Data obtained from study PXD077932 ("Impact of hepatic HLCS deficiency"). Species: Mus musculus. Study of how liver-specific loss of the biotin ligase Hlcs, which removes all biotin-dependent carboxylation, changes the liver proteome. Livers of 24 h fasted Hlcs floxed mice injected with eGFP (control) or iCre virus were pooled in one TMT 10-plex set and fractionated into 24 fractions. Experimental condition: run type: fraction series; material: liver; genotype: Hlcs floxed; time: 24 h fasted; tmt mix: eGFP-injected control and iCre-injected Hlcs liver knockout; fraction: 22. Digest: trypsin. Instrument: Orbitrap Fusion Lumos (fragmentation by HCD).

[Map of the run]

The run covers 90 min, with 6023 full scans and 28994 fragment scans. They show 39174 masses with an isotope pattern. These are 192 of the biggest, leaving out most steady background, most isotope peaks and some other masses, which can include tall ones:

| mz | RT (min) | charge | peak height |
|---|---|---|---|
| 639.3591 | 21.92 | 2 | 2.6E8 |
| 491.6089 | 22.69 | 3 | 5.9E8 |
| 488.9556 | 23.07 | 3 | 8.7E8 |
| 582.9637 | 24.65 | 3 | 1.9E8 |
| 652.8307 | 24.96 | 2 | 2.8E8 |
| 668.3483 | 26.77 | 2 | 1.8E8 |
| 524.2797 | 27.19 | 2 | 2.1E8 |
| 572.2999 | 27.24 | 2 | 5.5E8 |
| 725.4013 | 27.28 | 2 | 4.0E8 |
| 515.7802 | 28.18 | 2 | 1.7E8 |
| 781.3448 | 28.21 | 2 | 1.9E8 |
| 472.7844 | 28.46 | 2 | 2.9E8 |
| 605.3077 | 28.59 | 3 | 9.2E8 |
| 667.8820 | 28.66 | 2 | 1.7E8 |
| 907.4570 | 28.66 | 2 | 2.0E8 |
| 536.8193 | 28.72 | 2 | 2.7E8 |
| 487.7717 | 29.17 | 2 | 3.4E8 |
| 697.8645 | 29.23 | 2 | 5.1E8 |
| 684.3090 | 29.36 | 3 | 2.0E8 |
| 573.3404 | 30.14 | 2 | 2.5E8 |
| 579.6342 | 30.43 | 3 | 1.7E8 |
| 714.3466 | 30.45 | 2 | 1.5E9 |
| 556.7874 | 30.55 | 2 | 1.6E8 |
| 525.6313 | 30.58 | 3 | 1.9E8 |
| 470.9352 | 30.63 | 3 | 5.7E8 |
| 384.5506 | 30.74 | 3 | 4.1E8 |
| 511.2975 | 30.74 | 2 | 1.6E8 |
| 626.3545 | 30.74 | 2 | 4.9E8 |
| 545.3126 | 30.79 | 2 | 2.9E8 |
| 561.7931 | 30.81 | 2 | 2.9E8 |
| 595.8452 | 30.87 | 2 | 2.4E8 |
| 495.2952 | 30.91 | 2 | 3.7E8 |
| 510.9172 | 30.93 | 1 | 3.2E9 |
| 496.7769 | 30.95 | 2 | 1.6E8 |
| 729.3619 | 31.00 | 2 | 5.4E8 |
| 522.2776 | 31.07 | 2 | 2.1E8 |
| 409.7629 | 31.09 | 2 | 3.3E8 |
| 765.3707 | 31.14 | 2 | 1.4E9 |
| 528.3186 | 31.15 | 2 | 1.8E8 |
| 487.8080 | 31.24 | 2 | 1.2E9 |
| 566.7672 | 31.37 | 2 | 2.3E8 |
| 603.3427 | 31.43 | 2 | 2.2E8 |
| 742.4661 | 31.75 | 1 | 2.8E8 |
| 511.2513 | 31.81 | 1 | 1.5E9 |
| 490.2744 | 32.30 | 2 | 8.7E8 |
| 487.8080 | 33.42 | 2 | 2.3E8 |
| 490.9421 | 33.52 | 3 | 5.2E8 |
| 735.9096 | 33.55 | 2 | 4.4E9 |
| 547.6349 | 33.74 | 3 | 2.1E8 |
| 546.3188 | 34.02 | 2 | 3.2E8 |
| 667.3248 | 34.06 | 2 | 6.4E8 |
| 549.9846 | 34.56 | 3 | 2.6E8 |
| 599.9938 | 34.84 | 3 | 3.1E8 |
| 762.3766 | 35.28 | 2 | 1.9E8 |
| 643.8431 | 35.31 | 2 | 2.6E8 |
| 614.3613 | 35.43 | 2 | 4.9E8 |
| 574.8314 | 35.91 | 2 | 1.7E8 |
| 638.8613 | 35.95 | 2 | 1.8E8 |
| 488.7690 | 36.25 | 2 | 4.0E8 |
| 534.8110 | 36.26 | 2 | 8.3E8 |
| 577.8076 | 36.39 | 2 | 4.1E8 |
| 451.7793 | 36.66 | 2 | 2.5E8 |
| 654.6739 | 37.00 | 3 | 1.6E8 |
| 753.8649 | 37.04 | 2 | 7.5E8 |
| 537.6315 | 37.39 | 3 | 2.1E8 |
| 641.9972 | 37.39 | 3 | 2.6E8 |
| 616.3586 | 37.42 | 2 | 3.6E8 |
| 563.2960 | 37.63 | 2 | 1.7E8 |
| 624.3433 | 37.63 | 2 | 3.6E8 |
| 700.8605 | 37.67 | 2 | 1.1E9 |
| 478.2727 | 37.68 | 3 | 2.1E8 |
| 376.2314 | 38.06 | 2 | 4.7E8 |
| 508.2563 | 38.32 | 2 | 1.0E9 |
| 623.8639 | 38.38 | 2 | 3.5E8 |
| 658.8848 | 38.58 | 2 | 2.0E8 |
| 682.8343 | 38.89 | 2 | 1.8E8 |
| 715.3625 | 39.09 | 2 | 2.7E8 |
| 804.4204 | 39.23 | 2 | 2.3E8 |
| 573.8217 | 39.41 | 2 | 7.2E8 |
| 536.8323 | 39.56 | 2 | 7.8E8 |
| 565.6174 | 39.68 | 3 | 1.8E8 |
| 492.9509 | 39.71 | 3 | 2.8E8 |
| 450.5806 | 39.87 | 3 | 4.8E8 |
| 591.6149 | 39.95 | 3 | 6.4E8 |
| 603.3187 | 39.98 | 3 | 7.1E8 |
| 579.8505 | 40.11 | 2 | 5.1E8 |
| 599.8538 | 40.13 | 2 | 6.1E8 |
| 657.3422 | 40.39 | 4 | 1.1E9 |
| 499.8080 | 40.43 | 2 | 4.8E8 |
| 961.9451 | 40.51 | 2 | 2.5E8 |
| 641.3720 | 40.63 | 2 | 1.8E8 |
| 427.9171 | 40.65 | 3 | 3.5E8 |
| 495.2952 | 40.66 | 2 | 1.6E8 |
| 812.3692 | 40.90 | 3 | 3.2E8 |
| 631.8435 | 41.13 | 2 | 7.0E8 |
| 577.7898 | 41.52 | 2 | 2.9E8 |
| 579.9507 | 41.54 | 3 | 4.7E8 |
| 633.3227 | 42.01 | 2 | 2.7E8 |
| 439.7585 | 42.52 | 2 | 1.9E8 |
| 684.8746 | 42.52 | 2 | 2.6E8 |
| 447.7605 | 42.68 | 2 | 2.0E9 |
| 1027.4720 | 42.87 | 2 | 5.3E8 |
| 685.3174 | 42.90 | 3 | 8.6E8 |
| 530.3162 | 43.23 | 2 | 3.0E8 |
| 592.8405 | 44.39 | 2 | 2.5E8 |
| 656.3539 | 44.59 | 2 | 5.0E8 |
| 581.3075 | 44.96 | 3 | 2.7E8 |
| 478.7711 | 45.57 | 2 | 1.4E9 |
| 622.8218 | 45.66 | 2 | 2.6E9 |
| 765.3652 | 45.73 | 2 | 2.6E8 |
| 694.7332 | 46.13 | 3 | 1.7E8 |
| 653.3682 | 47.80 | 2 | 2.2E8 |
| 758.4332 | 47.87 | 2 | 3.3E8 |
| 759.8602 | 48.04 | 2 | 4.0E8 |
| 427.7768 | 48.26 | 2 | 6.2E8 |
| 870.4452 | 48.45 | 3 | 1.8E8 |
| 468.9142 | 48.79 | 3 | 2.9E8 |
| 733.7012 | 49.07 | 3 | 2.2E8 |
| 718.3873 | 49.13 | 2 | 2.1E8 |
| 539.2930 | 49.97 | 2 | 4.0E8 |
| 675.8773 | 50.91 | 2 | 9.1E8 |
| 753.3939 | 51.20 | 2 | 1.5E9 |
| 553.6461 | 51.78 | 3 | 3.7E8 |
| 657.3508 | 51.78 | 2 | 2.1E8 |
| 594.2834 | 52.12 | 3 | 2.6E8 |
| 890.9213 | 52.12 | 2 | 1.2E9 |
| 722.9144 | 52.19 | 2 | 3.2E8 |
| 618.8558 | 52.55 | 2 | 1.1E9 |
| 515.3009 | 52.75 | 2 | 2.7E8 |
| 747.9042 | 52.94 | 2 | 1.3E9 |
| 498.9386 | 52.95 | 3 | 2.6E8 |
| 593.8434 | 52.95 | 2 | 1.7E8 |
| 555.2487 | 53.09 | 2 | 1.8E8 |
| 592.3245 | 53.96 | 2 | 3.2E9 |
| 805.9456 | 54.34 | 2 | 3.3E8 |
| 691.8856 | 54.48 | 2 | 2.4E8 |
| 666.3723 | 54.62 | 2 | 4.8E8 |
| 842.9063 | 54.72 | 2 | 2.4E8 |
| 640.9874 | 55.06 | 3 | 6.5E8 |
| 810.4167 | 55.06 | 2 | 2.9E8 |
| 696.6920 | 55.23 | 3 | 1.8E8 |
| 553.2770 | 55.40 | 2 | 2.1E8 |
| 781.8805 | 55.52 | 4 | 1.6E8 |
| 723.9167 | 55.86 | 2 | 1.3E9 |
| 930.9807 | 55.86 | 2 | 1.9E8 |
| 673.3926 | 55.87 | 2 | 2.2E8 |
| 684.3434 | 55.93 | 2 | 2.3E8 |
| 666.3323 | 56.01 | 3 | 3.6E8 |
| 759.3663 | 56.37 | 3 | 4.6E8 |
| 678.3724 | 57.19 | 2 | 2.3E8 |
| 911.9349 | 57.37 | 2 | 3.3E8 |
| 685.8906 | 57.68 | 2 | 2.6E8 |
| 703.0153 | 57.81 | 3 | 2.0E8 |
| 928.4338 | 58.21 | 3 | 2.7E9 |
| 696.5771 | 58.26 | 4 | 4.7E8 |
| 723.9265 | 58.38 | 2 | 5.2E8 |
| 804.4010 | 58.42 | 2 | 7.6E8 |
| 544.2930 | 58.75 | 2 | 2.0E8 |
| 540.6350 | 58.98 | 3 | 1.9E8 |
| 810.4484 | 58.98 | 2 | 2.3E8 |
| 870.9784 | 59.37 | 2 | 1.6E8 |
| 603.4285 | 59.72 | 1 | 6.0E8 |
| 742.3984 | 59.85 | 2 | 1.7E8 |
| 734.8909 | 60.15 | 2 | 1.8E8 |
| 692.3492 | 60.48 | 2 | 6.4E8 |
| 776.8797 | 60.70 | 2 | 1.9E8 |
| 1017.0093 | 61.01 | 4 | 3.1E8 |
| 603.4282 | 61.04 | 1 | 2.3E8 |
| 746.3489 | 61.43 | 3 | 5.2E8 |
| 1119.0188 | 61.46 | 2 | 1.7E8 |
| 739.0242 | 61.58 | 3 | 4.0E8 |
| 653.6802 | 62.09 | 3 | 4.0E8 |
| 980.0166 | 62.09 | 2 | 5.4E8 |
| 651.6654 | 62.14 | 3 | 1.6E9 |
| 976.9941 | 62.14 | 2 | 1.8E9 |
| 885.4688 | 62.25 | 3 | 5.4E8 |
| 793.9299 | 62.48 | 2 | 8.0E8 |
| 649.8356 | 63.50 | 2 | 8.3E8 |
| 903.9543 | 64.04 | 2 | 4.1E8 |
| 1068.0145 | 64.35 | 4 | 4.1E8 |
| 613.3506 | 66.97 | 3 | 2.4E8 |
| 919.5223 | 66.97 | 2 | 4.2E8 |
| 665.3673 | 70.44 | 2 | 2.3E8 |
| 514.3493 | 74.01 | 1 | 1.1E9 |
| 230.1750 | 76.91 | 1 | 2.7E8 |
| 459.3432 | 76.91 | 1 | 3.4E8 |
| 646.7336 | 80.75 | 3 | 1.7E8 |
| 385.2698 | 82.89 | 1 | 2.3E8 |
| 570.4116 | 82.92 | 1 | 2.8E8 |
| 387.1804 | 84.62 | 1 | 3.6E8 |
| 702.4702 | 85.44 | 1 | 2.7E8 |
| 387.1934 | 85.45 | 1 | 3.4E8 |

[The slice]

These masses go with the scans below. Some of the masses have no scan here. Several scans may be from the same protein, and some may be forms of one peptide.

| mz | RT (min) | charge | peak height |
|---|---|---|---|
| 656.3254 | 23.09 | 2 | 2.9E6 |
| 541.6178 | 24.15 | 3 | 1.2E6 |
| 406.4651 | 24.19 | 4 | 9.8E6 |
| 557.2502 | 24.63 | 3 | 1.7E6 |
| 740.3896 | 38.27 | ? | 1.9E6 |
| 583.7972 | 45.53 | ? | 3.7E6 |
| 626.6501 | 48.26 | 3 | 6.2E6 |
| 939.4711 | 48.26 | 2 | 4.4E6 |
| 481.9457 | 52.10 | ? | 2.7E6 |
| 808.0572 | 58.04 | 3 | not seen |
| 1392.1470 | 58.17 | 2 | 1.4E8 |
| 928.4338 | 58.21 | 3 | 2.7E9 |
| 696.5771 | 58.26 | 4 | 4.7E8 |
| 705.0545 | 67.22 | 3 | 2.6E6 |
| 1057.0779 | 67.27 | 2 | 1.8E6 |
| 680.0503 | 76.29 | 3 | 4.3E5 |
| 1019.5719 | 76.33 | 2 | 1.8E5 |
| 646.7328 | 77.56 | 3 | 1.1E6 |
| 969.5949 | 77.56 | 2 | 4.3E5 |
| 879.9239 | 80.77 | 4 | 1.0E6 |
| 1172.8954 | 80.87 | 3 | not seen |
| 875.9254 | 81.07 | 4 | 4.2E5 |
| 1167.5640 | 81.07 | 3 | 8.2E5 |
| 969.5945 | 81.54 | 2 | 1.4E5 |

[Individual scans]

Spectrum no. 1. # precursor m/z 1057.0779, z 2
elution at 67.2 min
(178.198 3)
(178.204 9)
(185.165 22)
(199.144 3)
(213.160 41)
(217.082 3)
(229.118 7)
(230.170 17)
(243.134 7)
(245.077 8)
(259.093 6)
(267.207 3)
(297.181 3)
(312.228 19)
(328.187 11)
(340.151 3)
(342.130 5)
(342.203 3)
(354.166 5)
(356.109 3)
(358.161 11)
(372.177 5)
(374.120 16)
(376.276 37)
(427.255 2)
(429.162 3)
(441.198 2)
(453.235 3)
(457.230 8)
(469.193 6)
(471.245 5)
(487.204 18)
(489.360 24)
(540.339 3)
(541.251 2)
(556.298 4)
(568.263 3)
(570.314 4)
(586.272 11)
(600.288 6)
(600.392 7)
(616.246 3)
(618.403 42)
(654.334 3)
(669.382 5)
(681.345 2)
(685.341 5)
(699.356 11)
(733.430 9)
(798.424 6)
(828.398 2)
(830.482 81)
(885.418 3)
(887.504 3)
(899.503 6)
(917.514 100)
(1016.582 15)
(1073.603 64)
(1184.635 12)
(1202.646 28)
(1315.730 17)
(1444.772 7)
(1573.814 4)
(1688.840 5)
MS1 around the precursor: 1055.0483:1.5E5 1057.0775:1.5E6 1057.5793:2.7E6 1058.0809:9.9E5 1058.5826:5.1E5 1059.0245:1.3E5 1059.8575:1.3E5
Assignment: LVVLDEELEGVSPDELK[+229.1629]
P(correct): 0.99
Protein: Glia maturation factor beta (Gmfb, Q9CQI3)
Identified fragments: 185.165 a2 | 199.144 internal VV | 213.160 b2 | 217.082 internal DE-CO | 229.118 internal LD | 230.170 tag ion | 243.134 internal EL | 245.077 internal DE | 259.093 internal EE | 312.228 b3 | 328.187 internal VLD | 340.151 internal LDE-H2O | 342.130 internal PDE | 354.166 internal EEL-H2O | 356.109 internal DEE-H2O | 358.161 internal LDE | 372.177 internal EEL | 374.120 internal DEE | 376.276 y1 | 427.255 internal VVLD | 429.162 internal SPDE | 457.230 internal VLDE | 487.204 internal LDEE | 489.360 y2 | 540.339 b5 | 600.392 y3-H2O | 618.403 y3 | 669.382 b6 | 733.430 y4 | 798.424 b7 | 830.482 y5 | 899.503 y6-H2O | 917.514 y6 | 1016.582 y7 | 1073.603 y8 | 1184.635 y9-H2O | 1202.646 y9 | 1315.730 y10 | 1444.772 y11 | 1573.814 y12 | 1688.840 y13

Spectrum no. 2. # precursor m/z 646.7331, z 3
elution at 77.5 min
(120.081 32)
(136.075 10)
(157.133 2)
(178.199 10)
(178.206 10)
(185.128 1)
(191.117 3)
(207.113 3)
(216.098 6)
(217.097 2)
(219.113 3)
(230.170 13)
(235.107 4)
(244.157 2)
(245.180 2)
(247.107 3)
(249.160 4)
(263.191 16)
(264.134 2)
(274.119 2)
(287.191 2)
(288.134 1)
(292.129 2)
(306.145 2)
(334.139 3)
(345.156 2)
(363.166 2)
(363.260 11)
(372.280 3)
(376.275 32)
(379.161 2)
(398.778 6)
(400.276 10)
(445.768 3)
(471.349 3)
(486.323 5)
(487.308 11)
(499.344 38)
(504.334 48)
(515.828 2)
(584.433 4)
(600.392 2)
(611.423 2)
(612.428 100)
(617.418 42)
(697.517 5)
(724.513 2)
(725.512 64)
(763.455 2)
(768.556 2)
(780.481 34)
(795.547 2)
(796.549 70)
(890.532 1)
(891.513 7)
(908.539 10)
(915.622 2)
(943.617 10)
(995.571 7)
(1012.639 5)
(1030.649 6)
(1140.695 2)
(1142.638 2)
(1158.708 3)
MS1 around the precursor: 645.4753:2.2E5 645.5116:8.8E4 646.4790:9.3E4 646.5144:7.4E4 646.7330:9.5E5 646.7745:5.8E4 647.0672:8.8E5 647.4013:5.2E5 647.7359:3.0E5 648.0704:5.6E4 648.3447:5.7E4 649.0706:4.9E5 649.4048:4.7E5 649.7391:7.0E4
Assignment: [+229.1629]-GLVLIAFSQYLQK[+229.1629]
P(correct): 0.99
Protein: Albumin (Alb, P07724)
Identified fragments: 120.081 Imm-F | 136.075 Imm-Y | 157.133 internal IA-CO | 185.128 internal IA | 191.117 internal AF-CO | 207.113 internal FS-CO | 216.098 internal SQ | 217.097 internal FS-H2O | 219.113 internal AF | 230.170 tag ion | 235.107 internal FS | 244.157 y2-NH3^2+ | 264.134 internal QY-CO | 287.191 b1 | 288.134 internal AFS-H2O | 292.129 internal QY | 306.145 internal AFS | 345.156 internal FSQ-H2O | 363.166 internal FSQ | 372.280 a2 | 376.275 y1 | 379.161 internal SQY | 400.276 b2 | 471.349 a3 | 486.323 y2-H2O | 487.308 y2-NH3 | 499.344 b3 | 504.334 y2 | 584.433 a4 | 600.392 y3-NH3 | 612.428 b4 | 617.418 y3 | 697.517 a5 | 725.512 b5 | 763.455 y4-NH3 | 768.556 a6 | 780.481 y4 | 796.549 b6 | 891.513 y5-NH3 | 908.539 y5 | 915.622 a7 | 943.617 b7 | 995.571 y6 | 1012.639 b8-H2O | 1030.649 b8 | 1140.695 b9-H2O | 1142.638 y7 | 1158.708 b9

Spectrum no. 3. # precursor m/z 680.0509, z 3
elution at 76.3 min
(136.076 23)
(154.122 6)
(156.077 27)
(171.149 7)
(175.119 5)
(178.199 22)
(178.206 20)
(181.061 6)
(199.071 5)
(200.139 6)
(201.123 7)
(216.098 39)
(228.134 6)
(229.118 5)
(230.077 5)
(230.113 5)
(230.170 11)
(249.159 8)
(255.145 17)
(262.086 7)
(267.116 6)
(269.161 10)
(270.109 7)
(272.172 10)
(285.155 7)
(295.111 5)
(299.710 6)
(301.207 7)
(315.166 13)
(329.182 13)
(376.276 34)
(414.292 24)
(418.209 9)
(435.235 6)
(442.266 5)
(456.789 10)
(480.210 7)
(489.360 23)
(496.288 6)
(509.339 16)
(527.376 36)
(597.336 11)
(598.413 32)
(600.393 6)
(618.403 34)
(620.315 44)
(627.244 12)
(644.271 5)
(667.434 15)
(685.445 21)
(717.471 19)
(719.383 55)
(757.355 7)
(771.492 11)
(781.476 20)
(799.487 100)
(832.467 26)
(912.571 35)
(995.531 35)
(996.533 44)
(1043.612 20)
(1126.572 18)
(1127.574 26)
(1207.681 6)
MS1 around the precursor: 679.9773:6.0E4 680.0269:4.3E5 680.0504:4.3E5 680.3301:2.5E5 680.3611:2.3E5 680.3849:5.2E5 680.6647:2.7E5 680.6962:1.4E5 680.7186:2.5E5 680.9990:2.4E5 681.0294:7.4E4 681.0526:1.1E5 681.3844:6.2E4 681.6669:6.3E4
Assignment: [+229.1629]-AIIASNIMYIVGQYPR
P(correct): 0.99
Protein: Exportin-1 (Xpo1, Q6P5F9)
Identified fragments: 136.076 Imm-Y | 175.119 y1 | 200.139 internal NI-CO | 228.134 internal NI | 230.170 tag ion | 255.145 y2-NH3 | 267.116 internal MY-CO | 272.172 y2 | 285.155 internal VGQ | 295.111 internal MY | 301.207 b1 | 315.166 internal SNI | 414.292 b2 | 418.209 y3-NH3 | 435.235 y3 | 527.376 b3 | 598.413 b4 | 620.315 y5 | 667.434 b5-H2O | 685.445 b5 | 719.383 y6 | 771.492 a6 | 781.476 b6-H2O | 799.487 b6 | 832.467 y7 | 912.571 b7 | 995.531 y8 | 996.533 y8 iso1 | 1043.612 b8 | 1126.572 y9

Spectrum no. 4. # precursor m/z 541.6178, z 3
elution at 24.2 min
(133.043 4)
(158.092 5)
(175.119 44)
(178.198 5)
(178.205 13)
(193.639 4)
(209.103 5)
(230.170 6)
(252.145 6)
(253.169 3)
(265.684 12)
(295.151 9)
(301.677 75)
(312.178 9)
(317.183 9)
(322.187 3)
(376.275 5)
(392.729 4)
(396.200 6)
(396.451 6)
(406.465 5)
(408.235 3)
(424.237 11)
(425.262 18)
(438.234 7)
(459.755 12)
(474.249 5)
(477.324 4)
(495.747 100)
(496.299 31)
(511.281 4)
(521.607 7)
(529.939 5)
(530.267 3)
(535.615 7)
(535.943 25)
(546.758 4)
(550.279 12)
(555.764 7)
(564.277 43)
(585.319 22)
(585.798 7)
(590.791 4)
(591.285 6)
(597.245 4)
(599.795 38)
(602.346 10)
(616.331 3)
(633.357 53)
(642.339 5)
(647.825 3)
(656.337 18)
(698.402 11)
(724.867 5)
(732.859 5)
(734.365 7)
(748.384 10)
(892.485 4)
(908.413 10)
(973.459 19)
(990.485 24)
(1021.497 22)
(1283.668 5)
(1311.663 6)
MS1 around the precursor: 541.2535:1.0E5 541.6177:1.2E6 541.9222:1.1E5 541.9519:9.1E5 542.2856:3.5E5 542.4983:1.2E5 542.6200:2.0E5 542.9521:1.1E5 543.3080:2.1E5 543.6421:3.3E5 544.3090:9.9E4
Assignment: [+229.1629]-RTDLC[+57.0215]DHALHR
P(correct): 0.99
Protein: Protein canopy homolog 2 (Cnpy2, Q9QXT0)
Identified fragments: 133.043 Imm-C(cam) | 158.092 y1-NH3 | 175.119 y1 | 193.639 b1^2+ | 209.103 internal HA | 230.170 tag ion | 295.151 y2-NH3 | 301.677 b3^2+ | 312.178 y2 | 317.183 y5^2+ | 322.187 internal HAL | 408.235 y3-NH3 | 425.262 y3 | 438.234 b5^2+ | 495.747 b6^2+ | 496.299 y4 | 535.615 precursor-H2O^3+ | 535.943 precursor-NH3^3+ | 555.764 b7-NH3^2+ | 564.277 b7^2+ | 585.319 b3-NH3 | 590.791 b8-H2O^2+ | 591.285 b8-NH3^2+ | 599.795 b8^2+ | 602.346 b3 | 616.331 y5-NH3 | 633.357 y5 | 647.825 b9-NH3^2+ | 656.337 b9^2+ | 698.402 b4-NH3 | 724.867 b10^2+ | 748.384 y6 | 908.413 y7 | 973.459 b6-NH3 | 990.485 b6 | 1021.497 y8 | 1283.668 a9 | 1311.663 b9

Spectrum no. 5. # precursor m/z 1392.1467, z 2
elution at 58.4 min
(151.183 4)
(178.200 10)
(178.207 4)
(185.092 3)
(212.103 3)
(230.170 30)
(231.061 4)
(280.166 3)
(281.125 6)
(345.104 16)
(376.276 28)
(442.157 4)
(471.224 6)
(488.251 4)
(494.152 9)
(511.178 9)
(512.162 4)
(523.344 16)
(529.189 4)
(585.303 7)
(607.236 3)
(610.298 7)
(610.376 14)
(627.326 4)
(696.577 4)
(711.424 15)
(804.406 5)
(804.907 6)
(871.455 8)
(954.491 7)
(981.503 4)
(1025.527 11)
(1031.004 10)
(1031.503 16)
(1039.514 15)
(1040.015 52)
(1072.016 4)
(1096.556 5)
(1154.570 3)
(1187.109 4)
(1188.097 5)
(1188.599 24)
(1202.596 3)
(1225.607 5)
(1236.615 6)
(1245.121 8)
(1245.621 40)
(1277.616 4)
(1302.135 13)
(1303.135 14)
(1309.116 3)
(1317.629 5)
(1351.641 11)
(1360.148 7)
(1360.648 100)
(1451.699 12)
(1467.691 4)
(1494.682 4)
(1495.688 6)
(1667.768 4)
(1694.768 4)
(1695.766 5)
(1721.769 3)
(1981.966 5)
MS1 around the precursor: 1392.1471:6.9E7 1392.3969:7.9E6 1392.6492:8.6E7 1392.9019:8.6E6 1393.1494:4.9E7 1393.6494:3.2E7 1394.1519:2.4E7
Assignment: DDNPSLPPFERPEAEAM[+15.9949]C[+57.0215]TSFK[+229.1629]
P(correct): 0.99
Protein: Albumin (Alb, P07724)
Identified fragments: 230.170 tag ion | 231.061 b2 | 345.104 b3 | 376.276 y1 | 442.157 b4 | 511.178 b5-H2O | 512.162 b5-NH3 | 523.344 y2 | 529.189 b5 | 610.376 y3 | 711.424 y4 | 871.455 y5 | 954.491 y6-CH4SO | 1025.527 y7-CH4SO | 1154.570 y8-CH4SO | 1225.607 y9-CH4SO | 1360.148 precursor-CH4SO^2+ | 1451.699 y11-CH4SO | 1494.682 b13 | 1495.688 b13 iso1 | 1694.768 b15 | 1695.766 b15 iso1

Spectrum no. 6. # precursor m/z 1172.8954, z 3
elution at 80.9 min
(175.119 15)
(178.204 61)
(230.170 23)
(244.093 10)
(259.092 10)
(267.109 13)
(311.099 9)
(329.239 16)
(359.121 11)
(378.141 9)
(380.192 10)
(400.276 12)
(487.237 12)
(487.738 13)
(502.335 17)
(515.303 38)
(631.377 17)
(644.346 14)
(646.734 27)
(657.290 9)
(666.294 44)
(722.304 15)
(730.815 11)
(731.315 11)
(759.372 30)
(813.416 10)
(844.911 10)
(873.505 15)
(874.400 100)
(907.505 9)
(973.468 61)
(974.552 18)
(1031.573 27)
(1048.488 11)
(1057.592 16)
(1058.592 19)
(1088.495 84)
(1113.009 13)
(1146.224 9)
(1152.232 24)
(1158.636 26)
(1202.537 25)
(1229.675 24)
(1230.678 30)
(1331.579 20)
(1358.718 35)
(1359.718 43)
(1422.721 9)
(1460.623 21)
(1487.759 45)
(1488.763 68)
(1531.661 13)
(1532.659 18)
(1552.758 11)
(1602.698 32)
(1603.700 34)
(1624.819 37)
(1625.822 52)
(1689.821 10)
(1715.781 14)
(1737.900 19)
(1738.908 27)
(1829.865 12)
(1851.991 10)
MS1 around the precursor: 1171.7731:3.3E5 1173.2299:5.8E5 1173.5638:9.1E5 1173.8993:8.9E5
Assignment: [+229.1629]-VADEDDVDNEEAALLHEEATM[+15.9949]TIEELLTR
P(correct): 0.99
Protein: Protein phosphatase 1G (Ppm1g, Q61074)
Identified fragments: 175.119 y1 | 230.170 tag ion | 329.239 b1 | 359.121 internal DNE | 380.192 internal LHE | 400.276 b2 | 502.335 y4 | 515.303 b3 | 631.377 y5 | 644.346 b4 | 759.372 b5 | 844.911 y14^2+ | 873.505 y7 | 874.400 b6 | 973.468 b7 | 974.552 y8 | 1057.592 y9-CH4SO | 1058.592 y9-CH4SO iso1 | 1088.495 b8 | 1158.636 y10-CH4SO | 1202.537 b9 | 1229.675 y11-CH4SO | 1230.678 y11-CH4SO iso1 | 1331.579 b10 | 1358.718 y12-CH4SO | 1359.718 y12-CH4SO iso1 | 1422.721 y12 | 1460.623 b11 | 1487.759 y13-CH4SO | 1488.763 y13-CH4SO iso1 | 1531.661 b12 | 1532.659 b12 iso1 | 1602.698 b13 | 1603.700 b13 iso1 | 1624.819 y14-CH4SO | 1625.822 y14-CH4SO iso1 | 1715.781 b14 | 1737.900 y15-CH4SO | 1738.908 y15-CH4SO iso1

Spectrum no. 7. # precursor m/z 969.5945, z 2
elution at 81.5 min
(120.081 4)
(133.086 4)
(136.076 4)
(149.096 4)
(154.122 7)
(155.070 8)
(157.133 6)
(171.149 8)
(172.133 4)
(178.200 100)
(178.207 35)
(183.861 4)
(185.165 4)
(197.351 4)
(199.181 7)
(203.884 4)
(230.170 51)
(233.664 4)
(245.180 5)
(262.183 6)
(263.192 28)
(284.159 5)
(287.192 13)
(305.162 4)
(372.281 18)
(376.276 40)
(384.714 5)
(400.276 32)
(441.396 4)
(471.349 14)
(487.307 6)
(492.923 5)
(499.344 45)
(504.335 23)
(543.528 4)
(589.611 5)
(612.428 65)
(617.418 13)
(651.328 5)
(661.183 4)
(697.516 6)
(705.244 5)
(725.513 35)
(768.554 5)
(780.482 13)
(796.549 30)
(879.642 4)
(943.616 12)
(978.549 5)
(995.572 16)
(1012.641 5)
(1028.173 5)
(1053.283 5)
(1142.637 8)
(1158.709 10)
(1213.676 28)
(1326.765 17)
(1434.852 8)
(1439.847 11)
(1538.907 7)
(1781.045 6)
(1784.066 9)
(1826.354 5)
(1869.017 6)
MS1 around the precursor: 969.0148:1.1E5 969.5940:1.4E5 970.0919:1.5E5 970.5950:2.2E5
Same neutral mass as scan 2, at another charge, but 4 min later. Shared peaks include that scan's b7, b9, y1, y2, y3, y4, y6 and y7.
Assignment: [+229.1629]-GLVLIAFSQYLQK[+229.1629]
P(correct): 0.99
Protein: Albumin (Alb, P07724)
Identified fragments: 120.081 Imm-F | 136.076 Imm-Y | 230.170 tag ion | 287.192 b1 | 372.281 a2 | 376.276 y1 | 400.276 b2 | 471.349 a3 | 487.307 y2-NH3 | 499.344 b3 | 504.335 y2 | 612.428 b4 | 617.418 y3 | 697.516 a5 | 725.513 b5 | 768.554 a6 | 780.482 y4 | 796.549 b6 | 943.616 b7 | 978.549 y6-NH3 | 995.572 y6 | 1012.641 b8-H2O | 1142.637 y7 | 1158.709 b9 | 1213.676 y8 | 1326.765 y9 | 1434.852 b11 | 1439.847 y10 | 1538.907 y11

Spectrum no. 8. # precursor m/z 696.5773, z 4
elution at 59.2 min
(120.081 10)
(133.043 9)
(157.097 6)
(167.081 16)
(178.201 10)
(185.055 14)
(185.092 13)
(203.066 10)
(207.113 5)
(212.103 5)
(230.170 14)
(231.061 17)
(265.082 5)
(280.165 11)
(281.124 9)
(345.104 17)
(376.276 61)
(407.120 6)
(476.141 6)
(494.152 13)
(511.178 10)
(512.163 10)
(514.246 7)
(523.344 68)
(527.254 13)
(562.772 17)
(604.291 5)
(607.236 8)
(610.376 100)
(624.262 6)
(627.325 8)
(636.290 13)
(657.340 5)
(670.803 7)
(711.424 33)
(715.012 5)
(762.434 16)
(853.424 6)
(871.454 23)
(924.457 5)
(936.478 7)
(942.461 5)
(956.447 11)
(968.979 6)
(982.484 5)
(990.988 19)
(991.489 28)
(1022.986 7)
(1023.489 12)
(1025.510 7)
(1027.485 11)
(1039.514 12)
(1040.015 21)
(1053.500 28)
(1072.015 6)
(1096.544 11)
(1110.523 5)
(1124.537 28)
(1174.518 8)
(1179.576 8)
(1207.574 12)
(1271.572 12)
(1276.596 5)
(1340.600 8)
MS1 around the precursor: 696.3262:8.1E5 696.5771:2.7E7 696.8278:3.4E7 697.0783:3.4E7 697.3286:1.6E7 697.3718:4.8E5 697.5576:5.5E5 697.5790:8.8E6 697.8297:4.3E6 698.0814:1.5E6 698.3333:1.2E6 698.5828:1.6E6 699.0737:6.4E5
The same neutral mass as scan 5, at another charge. Shared peaks include that scan's b2, b3, y1, y2, y3, y4 and y5.
Assignment: DDNPSLPPFERPEAEAM[+15.9949]C[+57.0215]TSFK[+229.1629]
P(correct): 0.80
Close rivals: DDNPSLPPFERP[+15.9949]EAEAMC[+57.0215]TSFK[+229.1629], 0.05; DDNPSLPP[+15.9949]FERPEAEAMC[+57.0215]TSFK[+229.1629], 0.05
Protein: Albumin (Alb, P07724)
Identified fragments for the first candidate: 120.081 Imm-F | 133.043 Imm-C(cam) | 157.097 internal PS-CO | 167.081 internal PS-H2O | 185.092 internal PS | 203.066 a2 | 212.103 internal NP | 230.170 tag ion | 231.061 b2 | 345.104 b3 | 376.276 y1 | 511.178 b5-H2O | 512.163 b5-NH3 | 523.344 y2 | 610.376 y3 | 624.262 b6-H2O | 627.325 internal PPFER | 711.424 y4 | 871.454 y5 | 990.988 y15-CH4SO^2+ | 991.489 y15-CH4SO^2+ iso1 | 1022.986 y15^2+ | 1023.489 y15^2+ iso1

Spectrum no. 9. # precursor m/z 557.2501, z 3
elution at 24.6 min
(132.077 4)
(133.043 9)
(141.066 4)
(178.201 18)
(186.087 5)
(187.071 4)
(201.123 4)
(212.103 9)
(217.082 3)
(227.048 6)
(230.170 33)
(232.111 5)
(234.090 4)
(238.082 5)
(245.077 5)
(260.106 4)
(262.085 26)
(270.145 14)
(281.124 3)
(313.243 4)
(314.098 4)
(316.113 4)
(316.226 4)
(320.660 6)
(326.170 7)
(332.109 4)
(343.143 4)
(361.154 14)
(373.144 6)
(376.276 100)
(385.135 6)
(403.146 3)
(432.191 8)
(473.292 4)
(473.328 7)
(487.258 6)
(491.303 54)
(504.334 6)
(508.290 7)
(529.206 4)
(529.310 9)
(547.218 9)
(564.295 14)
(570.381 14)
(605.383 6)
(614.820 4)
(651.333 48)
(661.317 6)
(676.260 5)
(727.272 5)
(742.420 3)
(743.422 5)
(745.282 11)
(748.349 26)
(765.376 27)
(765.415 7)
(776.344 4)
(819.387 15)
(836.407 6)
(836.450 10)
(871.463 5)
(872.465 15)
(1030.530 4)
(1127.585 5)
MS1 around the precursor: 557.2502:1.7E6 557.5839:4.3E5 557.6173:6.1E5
Assignment: TC[+57.0215]VADESAANC[+57.0215]DK[+229.1629]
P(correct): 0.99
Protein: Albumin (Alb, P07724)
Identified fragments: 133.043 Imm-C(cam) | 186.087 internal AN | 187.071 internal AD | 217.082 internal ES | 230.170 tag ion | 232.111 internal C[+57.0215]V-CO | 234.090 a2 | 245.077 internal DE | 260.106 internal C[+57.0215]V | 262.085 b2 | 314.098 internal DES-H2O | 316.113 internal ADE | 326.170 y3^2+ | 332.109 internal DES | 343.143 b3-H2O | 361.154 b3 | 376.276 y1 | 403.146 internal ADES | 432.191 b4 | 473.292 y2-H2O | 491.303 y2 | 529.206 b5-H2O | 547.218 b5 | 651.333 y3 | 676.260 b6 | 745.282 b7-H2O | 748.349 y4-NH3 | 765.376 y4 | 819.387 y5-NH3 | 836.407 y5

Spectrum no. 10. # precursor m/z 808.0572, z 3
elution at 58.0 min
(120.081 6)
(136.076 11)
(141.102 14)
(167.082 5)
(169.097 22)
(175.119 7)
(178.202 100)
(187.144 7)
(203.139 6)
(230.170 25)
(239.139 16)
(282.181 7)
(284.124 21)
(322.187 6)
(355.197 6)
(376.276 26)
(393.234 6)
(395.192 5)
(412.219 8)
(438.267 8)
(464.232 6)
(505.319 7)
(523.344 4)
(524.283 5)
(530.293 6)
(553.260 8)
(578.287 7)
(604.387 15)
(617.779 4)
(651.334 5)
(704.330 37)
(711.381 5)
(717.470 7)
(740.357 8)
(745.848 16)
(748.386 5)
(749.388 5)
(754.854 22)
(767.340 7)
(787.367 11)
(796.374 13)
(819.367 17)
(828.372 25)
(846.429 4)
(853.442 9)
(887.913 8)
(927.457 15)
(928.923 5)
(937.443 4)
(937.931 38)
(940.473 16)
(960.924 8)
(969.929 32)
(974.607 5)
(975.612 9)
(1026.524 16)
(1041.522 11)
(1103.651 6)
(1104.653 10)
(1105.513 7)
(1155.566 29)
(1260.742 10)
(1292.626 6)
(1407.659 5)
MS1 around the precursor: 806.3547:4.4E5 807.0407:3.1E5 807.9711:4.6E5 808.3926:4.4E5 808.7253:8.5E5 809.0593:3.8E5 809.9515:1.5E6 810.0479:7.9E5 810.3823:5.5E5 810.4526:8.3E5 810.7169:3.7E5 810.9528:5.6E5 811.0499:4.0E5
Assignment: [+229.1629]-AHC[+57.0215]LSEVEHDTM[+15.9949]PADLPAIA
P(correct): 0.98
Protein: Albumin (Alb, P07724)
Identified fragments: 203.139 y2 | 230.170 tag ion | 282.181 internal LPA | 284.124 internal PAD | 438.267 b2 | 464.232 b6^2+ | 578.287 b8^2+ | 704.330 b10^2+ | 711.381 b4 | 745.848 b11-H2O^2+ | 754.854 b11^2+ | 819.367 b12-H2O^2+ | 828.372 b12^2+ | 927.457 b6 | 960.924 b15-H2O^2+ | 969.929 b15^2+ | 1026.524 b7 | 1155.566 b8 | 1292.626 b9 | 1407.659 b10

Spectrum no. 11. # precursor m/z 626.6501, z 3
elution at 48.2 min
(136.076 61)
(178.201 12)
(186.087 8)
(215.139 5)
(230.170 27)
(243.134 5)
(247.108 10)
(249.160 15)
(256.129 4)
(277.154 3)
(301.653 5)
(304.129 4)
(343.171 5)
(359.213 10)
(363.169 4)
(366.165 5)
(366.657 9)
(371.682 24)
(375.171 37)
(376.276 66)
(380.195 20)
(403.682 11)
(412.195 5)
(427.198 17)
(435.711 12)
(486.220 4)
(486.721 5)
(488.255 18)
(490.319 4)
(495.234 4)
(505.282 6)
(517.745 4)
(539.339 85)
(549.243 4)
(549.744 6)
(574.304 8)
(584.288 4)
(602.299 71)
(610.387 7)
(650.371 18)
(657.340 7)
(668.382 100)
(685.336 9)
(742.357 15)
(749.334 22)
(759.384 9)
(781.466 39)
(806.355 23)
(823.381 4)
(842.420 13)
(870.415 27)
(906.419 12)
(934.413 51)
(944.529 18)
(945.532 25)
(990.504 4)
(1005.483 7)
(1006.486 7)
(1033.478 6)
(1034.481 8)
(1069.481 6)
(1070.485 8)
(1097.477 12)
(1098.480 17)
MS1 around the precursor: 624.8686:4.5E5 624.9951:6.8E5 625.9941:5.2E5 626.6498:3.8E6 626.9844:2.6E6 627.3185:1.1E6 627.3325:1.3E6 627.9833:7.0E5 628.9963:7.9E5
Assignment: [+229.1629]-EENM[+15.9949]GQYIEYK[+229.1629]
P(correct): 0.99
Protein: 15-hydroxyprostaglandin dehydrogenase [NAD(+)] (Hpgd, Q8VCC1)
Identified fragments: 136.076 Imm-Y | 186.087 internal GQ | 215.139 internal IE-CO | 230.170 tag ion | 243.134 internal IE | 249.160 internal YI-CO | 277.154 internal YI | 359.213 b1 | 376.276 y1 | 488.255 b2 | 539.339 y2 | 574.304 a3 | 584.288 b3-H2O | 602.299 b3 | 650.371 y3-H2O | 668.382 y3 | 685.336 b4-CH4SO | 742.357 b5-CH4SO | 749.334 b4 | 781.466 y4 | 806.355 b5 | 870.415 b6-CH4SO | 906.419 a6 | 934.413 b6 | 944.529 y5 | 1033.478 b7-CH4SO | 1034.481 b7-CH4SO iso1 | 1069.481 a7 | 1097.477 b7

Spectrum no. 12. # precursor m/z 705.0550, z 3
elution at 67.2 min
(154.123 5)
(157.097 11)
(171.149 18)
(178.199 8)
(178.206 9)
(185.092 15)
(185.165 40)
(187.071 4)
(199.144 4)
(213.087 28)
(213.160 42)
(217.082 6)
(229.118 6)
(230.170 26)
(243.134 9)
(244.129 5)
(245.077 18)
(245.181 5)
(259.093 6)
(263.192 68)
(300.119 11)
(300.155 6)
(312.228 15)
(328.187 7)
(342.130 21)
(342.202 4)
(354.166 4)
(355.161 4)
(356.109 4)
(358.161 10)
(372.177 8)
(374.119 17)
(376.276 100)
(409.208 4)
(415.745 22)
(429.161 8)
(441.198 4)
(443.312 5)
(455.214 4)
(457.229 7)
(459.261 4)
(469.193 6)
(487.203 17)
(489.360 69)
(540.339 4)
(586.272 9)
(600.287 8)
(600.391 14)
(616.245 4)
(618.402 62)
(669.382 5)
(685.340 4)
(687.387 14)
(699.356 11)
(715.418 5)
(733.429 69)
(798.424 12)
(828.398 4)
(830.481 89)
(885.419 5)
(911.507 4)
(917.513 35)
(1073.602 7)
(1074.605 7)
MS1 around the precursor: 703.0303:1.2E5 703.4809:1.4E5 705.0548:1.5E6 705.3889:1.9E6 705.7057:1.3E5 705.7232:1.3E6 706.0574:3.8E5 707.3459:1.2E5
The same neutral mass as scan 1, at another charge and at about the same time. Recurring here: that scan's b7, y1, y2, y3, y4, y5, y6 and y8.
Assignment: LVVLDEELEGVSPDELK[+229.1629]
P(correct): 0.99
Protein: Glia maturation factor beta (Gmfb, Q9CQI3)
Identified fragments: 157.097 internal GV | 171.149 internal VV-CO | 185.092 internal SP | 185.165 a2 | 187.071 internal EG | 199.144 internal VV | 213.087 internal PD | 213.160 b2 | 217.082 internal DE-CO | 229.118 internal LD | 230.170 tag ion | 243.134 internal EL | 244.129 internal GVS | 245.077 internal DE | 245.181 y2^2+ | 259.093 internal EE | 300.119 internal SPD | 300.155 internal LEG | 312.228 b3 | 328.187 internal VLD | 342.130 internal PDE | 354.166 internal EEL-H2O | 356.109 internal DEE-H2O | 358.161 internal LDE | 372.177 internal EEL | 374.119 internal DEE | 376.276 y1 | 415.745 y5^2+ | 429.161 internal SPDE | 455.214 internal PDEL | 457.229 internal VLDE | 459.261 y6^2+ | 487.203 internal LDEE | 489.360 y2 | 540.339 b5 | 600.391 y3-H2O | 618.402 y3 | 669.382 b6 | 715.418 y4-H2O | 733.429 y4 | 798.424 b7 | 830.481 y5 | 911.507 b8 | 917.513 y6 | 1073.602 y8 | 1074.605 y8 iso1

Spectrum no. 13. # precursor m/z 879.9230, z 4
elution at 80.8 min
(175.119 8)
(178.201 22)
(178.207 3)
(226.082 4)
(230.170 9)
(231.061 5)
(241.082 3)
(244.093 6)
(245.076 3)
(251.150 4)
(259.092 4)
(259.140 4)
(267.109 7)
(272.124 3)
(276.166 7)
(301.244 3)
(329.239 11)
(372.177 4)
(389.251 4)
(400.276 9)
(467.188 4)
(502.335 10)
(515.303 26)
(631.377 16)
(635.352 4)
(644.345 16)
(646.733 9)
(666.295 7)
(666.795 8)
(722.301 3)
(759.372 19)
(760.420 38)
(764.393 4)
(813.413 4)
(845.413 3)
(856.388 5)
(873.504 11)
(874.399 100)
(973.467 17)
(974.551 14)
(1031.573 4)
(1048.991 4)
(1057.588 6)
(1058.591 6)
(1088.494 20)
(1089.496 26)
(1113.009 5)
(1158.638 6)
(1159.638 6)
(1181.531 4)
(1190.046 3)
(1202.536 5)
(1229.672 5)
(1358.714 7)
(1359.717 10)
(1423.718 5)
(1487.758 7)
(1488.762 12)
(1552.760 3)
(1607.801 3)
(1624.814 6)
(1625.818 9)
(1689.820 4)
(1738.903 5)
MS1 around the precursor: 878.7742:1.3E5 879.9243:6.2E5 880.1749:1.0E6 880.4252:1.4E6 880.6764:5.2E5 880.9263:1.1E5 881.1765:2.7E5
The same neutral mass as scan 6, at another charge and at about the same time. Recurring here: scan 6's b7, b8, b9, y1, y4, y5, y7 and y8.
Assignment: [+229.1629]-VADEDDVDNEEAALLHEEATM[+15.9949]TIEELLTR
P(correct): 0.99
Protein: Protein phosphatase 1G (Ppm1g, Q61074)
Identified fragments: 175.119 y1 | 226.082 internal NE-H2O | 230.170 tag ion | 231.061 internal DD | 241.082 internal EE-H2O | 244.093 internal NE | 245.076 internal DE | 251.150 internal LH | 259.092 internal EE | 259.140 y2-NH3 | 267.109 internal HE | 272.124 internal EAA | 276.166 y2 | 301.244 a1 | 329.239 b1 | 372.177 internal IEE | 389.251 y3 | 400.276 b2 | 467.188 internal HEEA | 502.335 y4 | 515.303 b3 | 631.377 y5 | 644.345 b4 | 759.372 b5 | 760.420 y6 | 856.388 b6-H2O | 873.504 y7 | 874.399 b6 | 973.467 b7 | 974.551 y8 | 1057.588 y9-CH4SO | 1058.591 y9-CH4SO iso1 | 1088.494 b8 | 1089.496 b8 iso1 | 1158.638 y10-CH4SO | 1159.638 y10-CH4SO iso1 | 1190.046 b20-NH3^2+ | 1202.536 b9 | 1229.672 y11-CH4SO | 1358.714 y12-CH4SO | 1359.717 y12-CH4SO iso1 | 1487.758 y13-CH4SO | 1488.762 y13-CH4SO iso1 | 1624.814 y14-CH4SO | 1625.818 y14-CH4SO iso1

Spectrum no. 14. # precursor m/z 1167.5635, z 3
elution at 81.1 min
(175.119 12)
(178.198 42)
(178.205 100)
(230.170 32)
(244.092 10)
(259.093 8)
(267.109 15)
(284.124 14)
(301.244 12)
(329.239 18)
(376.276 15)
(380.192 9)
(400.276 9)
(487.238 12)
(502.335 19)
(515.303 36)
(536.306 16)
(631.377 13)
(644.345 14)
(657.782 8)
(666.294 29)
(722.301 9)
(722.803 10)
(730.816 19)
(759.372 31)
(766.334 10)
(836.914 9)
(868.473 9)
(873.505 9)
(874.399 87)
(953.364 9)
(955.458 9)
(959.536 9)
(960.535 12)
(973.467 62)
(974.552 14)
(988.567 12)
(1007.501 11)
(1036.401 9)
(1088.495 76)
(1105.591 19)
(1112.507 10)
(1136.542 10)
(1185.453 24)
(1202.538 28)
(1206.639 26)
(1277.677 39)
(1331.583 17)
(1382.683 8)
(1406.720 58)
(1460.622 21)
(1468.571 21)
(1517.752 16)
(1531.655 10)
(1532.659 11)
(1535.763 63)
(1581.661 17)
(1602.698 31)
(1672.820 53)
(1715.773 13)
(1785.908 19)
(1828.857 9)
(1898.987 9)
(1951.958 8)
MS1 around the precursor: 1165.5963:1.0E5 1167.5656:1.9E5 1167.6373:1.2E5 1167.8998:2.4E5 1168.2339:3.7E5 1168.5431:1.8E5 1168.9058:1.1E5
Compared with scan 13, this peptide measures about 15.99 Da lighter. Shared peaks include that scan's b7, b8, b9, y1, y4, y5, y7 and y8.
Assignment: [+229.1629]-VADEDDVDNEEAALLHEEATMTIEELLTR
P(correct): 0.99
Protein: Protein phosphatase 1G (Ppm1g, Q61074)
Identified fragments: 175.119 y1 | 230.170 tag ion | 244.092 internal NE | 259.093 internal EE | 267.109 internal HE | 301.244 a1 | 329.239 b1 | 380.192 internal LHE | 400.276 b2 | 502.335 y4 | 515.303 b3 | 631.377 y5 | 644.345 b4 | 759.372 b5 | 836.914 y14^2+ | 873.505 y7 | 874.399 b6 | 955.458 b7-H2O | 973.467 b7 | 974.552 y8 | 1088.495 b8 | 1105.591 y9 | 1112.507 b18^2+ | 1202.538 b9 | 1206.639 y10 | 1277.677 y11 | 1331.583 b10 | 1406.720 y12 | 1460.622 b11 | 1517.752 y13-H2O | 1531.655 b12 | 1532.659 b12 iso1 | 1535.763 y13 | 1602.698 b13 | 1672.820 y14 | 1715.773 b14 | 1785.908 y15 | 1828.857 b15 | 1898.987 y16

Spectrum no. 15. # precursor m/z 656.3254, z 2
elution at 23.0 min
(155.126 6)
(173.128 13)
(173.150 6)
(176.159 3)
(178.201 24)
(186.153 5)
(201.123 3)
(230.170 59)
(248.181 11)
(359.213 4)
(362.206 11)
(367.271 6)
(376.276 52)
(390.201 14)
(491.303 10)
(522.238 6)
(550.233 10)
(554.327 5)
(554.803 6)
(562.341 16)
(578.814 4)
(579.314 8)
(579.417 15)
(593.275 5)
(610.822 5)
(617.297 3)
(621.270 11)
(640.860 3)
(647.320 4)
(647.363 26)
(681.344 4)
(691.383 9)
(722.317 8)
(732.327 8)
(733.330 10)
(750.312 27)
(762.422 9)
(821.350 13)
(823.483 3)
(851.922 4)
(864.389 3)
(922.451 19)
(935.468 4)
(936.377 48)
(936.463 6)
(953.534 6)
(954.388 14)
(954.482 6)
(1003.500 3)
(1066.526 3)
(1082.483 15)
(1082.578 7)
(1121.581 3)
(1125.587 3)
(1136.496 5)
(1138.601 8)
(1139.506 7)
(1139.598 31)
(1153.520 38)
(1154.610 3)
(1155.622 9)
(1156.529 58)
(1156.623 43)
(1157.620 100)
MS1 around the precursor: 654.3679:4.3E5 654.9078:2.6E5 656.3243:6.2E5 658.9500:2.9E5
Assignment: [+229.1629]-C[+57.0215]C[+57.0215]AEADK[+229.1629]
P(correct): 0.99
Protein: Albumin (Alb, P07724)
Identified fragments: 230.170 tag ion | 362.206 a1 | 376.276 y1 | 390.201 b1 | 491.303 y2 | 522.238 a2 | 550.233 b2 | 562.341 y3 | 593.275 a3 | 621.270 b3 | 647.320 precursor-H2O^2+ | 691.383 y4 | 722.317 a4 | 750.312 b4 | 762.422 y5 | 821.350 b5 | 922.451 y6 | 936.377 b6

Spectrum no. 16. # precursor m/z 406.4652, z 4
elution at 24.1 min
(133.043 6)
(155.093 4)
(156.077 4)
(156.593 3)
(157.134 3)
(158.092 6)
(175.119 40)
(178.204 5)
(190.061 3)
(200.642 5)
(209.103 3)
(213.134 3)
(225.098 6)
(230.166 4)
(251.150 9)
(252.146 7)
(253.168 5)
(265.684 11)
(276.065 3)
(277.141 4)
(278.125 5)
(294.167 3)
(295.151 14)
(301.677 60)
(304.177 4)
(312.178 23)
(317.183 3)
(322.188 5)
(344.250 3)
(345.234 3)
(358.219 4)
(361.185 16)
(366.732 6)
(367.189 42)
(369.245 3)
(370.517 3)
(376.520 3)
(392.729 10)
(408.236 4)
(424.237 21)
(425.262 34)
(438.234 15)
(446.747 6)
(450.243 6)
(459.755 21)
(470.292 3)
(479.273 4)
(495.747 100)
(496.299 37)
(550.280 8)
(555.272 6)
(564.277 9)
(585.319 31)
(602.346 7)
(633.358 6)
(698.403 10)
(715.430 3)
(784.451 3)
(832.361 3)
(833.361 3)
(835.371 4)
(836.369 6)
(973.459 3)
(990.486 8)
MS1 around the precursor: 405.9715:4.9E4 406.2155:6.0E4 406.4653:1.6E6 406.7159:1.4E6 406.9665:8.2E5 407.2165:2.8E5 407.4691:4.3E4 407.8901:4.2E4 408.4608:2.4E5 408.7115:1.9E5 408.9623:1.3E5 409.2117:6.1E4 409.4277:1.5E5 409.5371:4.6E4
The same neutral mass as scan 4, at another charge and at about the same time. The peaks in common include that scan's b6^2+, b7^2+, y1, y2, y3, y4, y5 and y5^2+.
Assignment: [+229.1629]-RTDLC[+57.0215]DHALHR
P(correct): 0.99
Protein: Protein canopy homolog 2 (Cnpy2, Q9QXT0)
Identified fragments: 133.043 Imm-C(cam) | 156.593 y2^2+ | 158.092 y1-NH3 | 175.119 y1 | 209.103 internal HA | 213.134 y3^2+ | 251.150 internal LH | 276.065 internal C[+57.0215]D | 294.167 y2-H2O | 295.151 y2-NH3 | 301.677 b3^2+ | 312.178 y2 | 317.183 y5^2+ | 322.188 internal HAL | 358.219 b4^2+ | 376.520 b7^3+ | 408.236 y3-NH3 | 425.262 y3 | 438.234 b5^2+ | 470.292 b2-NH3 | 479.273 y4-NH3 | 495.747 b6^2+ | 496.299 y4 | 555.272 b7-H2O^2+ | 564.277 b7^2+ | 585.319 b3-NH3 | 602.346 b3 | 633.358 y5 | 698.403 b4-NH3 | 715.430 b4 | 973.459 b6-NH3 | 990.486 b6

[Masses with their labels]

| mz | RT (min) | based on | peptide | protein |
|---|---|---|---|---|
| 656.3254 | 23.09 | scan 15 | [+229.1629]-C[+57.0215]C[+57.0215]AEADK[+229.1629] | Alb |
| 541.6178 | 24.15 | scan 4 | [+229.1629]-RTDLC[+57.0215]DHALHR | Cnpy2 |
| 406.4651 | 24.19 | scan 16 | [+229.1629]-RTDLC[+57.0215]DHALHR | Cnpy2 |
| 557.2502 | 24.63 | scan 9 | TC[+57.0215]VADESAANC[+57.0215]DK[+229.1629] | Alb |
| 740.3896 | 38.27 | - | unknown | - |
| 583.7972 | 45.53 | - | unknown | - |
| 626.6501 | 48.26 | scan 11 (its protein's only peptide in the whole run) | [+229.1629]-EENM[+15.9949]GQYIEYK[+229.1629] | Hpgd (rests on one peptide) |
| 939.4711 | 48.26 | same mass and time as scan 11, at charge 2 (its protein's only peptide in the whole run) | [+229.1629]-EENM[+15.9949]GQYIEYK[+229.1629] | Hpgd (rests on one peptide) |
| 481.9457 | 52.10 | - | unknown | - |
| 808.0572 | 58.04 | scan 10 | [+229.1629]-AHC[+57.0215]LSEVEHDTM[+15.9949]PADLPAIA | Alb |
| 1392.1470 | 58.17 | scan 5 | DDNPSLPPFERPEAEAM[+15.9949]C[+57.0215]TSFK[+229.1629] | Alb |
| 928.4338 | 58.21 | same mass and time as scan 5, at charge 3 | DDNPSLPPFERPEAEAM[+15.9949]C[+57.0215]TSFK[+229.1629] | Alb |
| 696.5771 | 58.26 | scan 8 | DDNPSLPPFERPEAEAM[+15.9949]C[+57.0215]TSFK[+229.1629] (site uncertain) | Alb |
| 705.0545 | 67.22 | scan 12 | LVVLDEELEGVSPDELK[+229.1629] | Gmfb |
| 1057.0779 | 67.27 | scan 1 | LVVLDEELEGVSPDELK[+229.1629] | Gmfb |
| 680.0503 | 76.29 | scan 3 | [+229.1629]-AIIASNIMYIVGQYPR | Xpo1 |
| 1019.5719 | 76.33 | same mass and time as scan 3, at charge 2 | [+229.1629]-AIIASNIMYIVGQYPR | Xpo1 |
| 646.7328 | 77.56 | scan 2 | [+229.1629]-GLVLIAFSQYLQK[+229.1629] | Alb |
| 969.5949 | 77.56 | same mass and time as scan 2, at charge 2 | [+229.1629]-GLVLIAFSQYLQK[+229.1629] | Alb |
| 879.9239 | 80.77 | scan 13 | [+229.1629]-VADEDDVDNEEAALLHEEATM[+15.9949]TIEELLTR | Ppm1g |
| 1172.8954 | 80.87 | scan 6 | [+229.1629]-VADEDDVDNEEAALLHEEATM[+15.9949]TIEELLTR | Ppm1g |
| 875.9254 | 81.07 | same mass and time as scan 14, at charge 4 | [+229.1629]-VADEDDVDNEEAALLHEEATMTIEELLTR | Ppm1g |
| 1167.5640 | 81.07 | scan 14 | [+229.1629]-VADEDDVDNEEAALLHEEATMTIEELLTR | Ppm1g |
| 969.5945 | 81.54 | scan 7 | [+229.1629]-GLVLIAFSQYLQK[+229.1629] | Alb |

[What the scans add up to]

- Scans 2, 5, 7, 8, 9, 10 and 15: 5 peptides of Albumin (Alb, P07724). These scans cover residues 45-57, 76-88, 131-152, 192-198 and 311-330 of its 608 residues.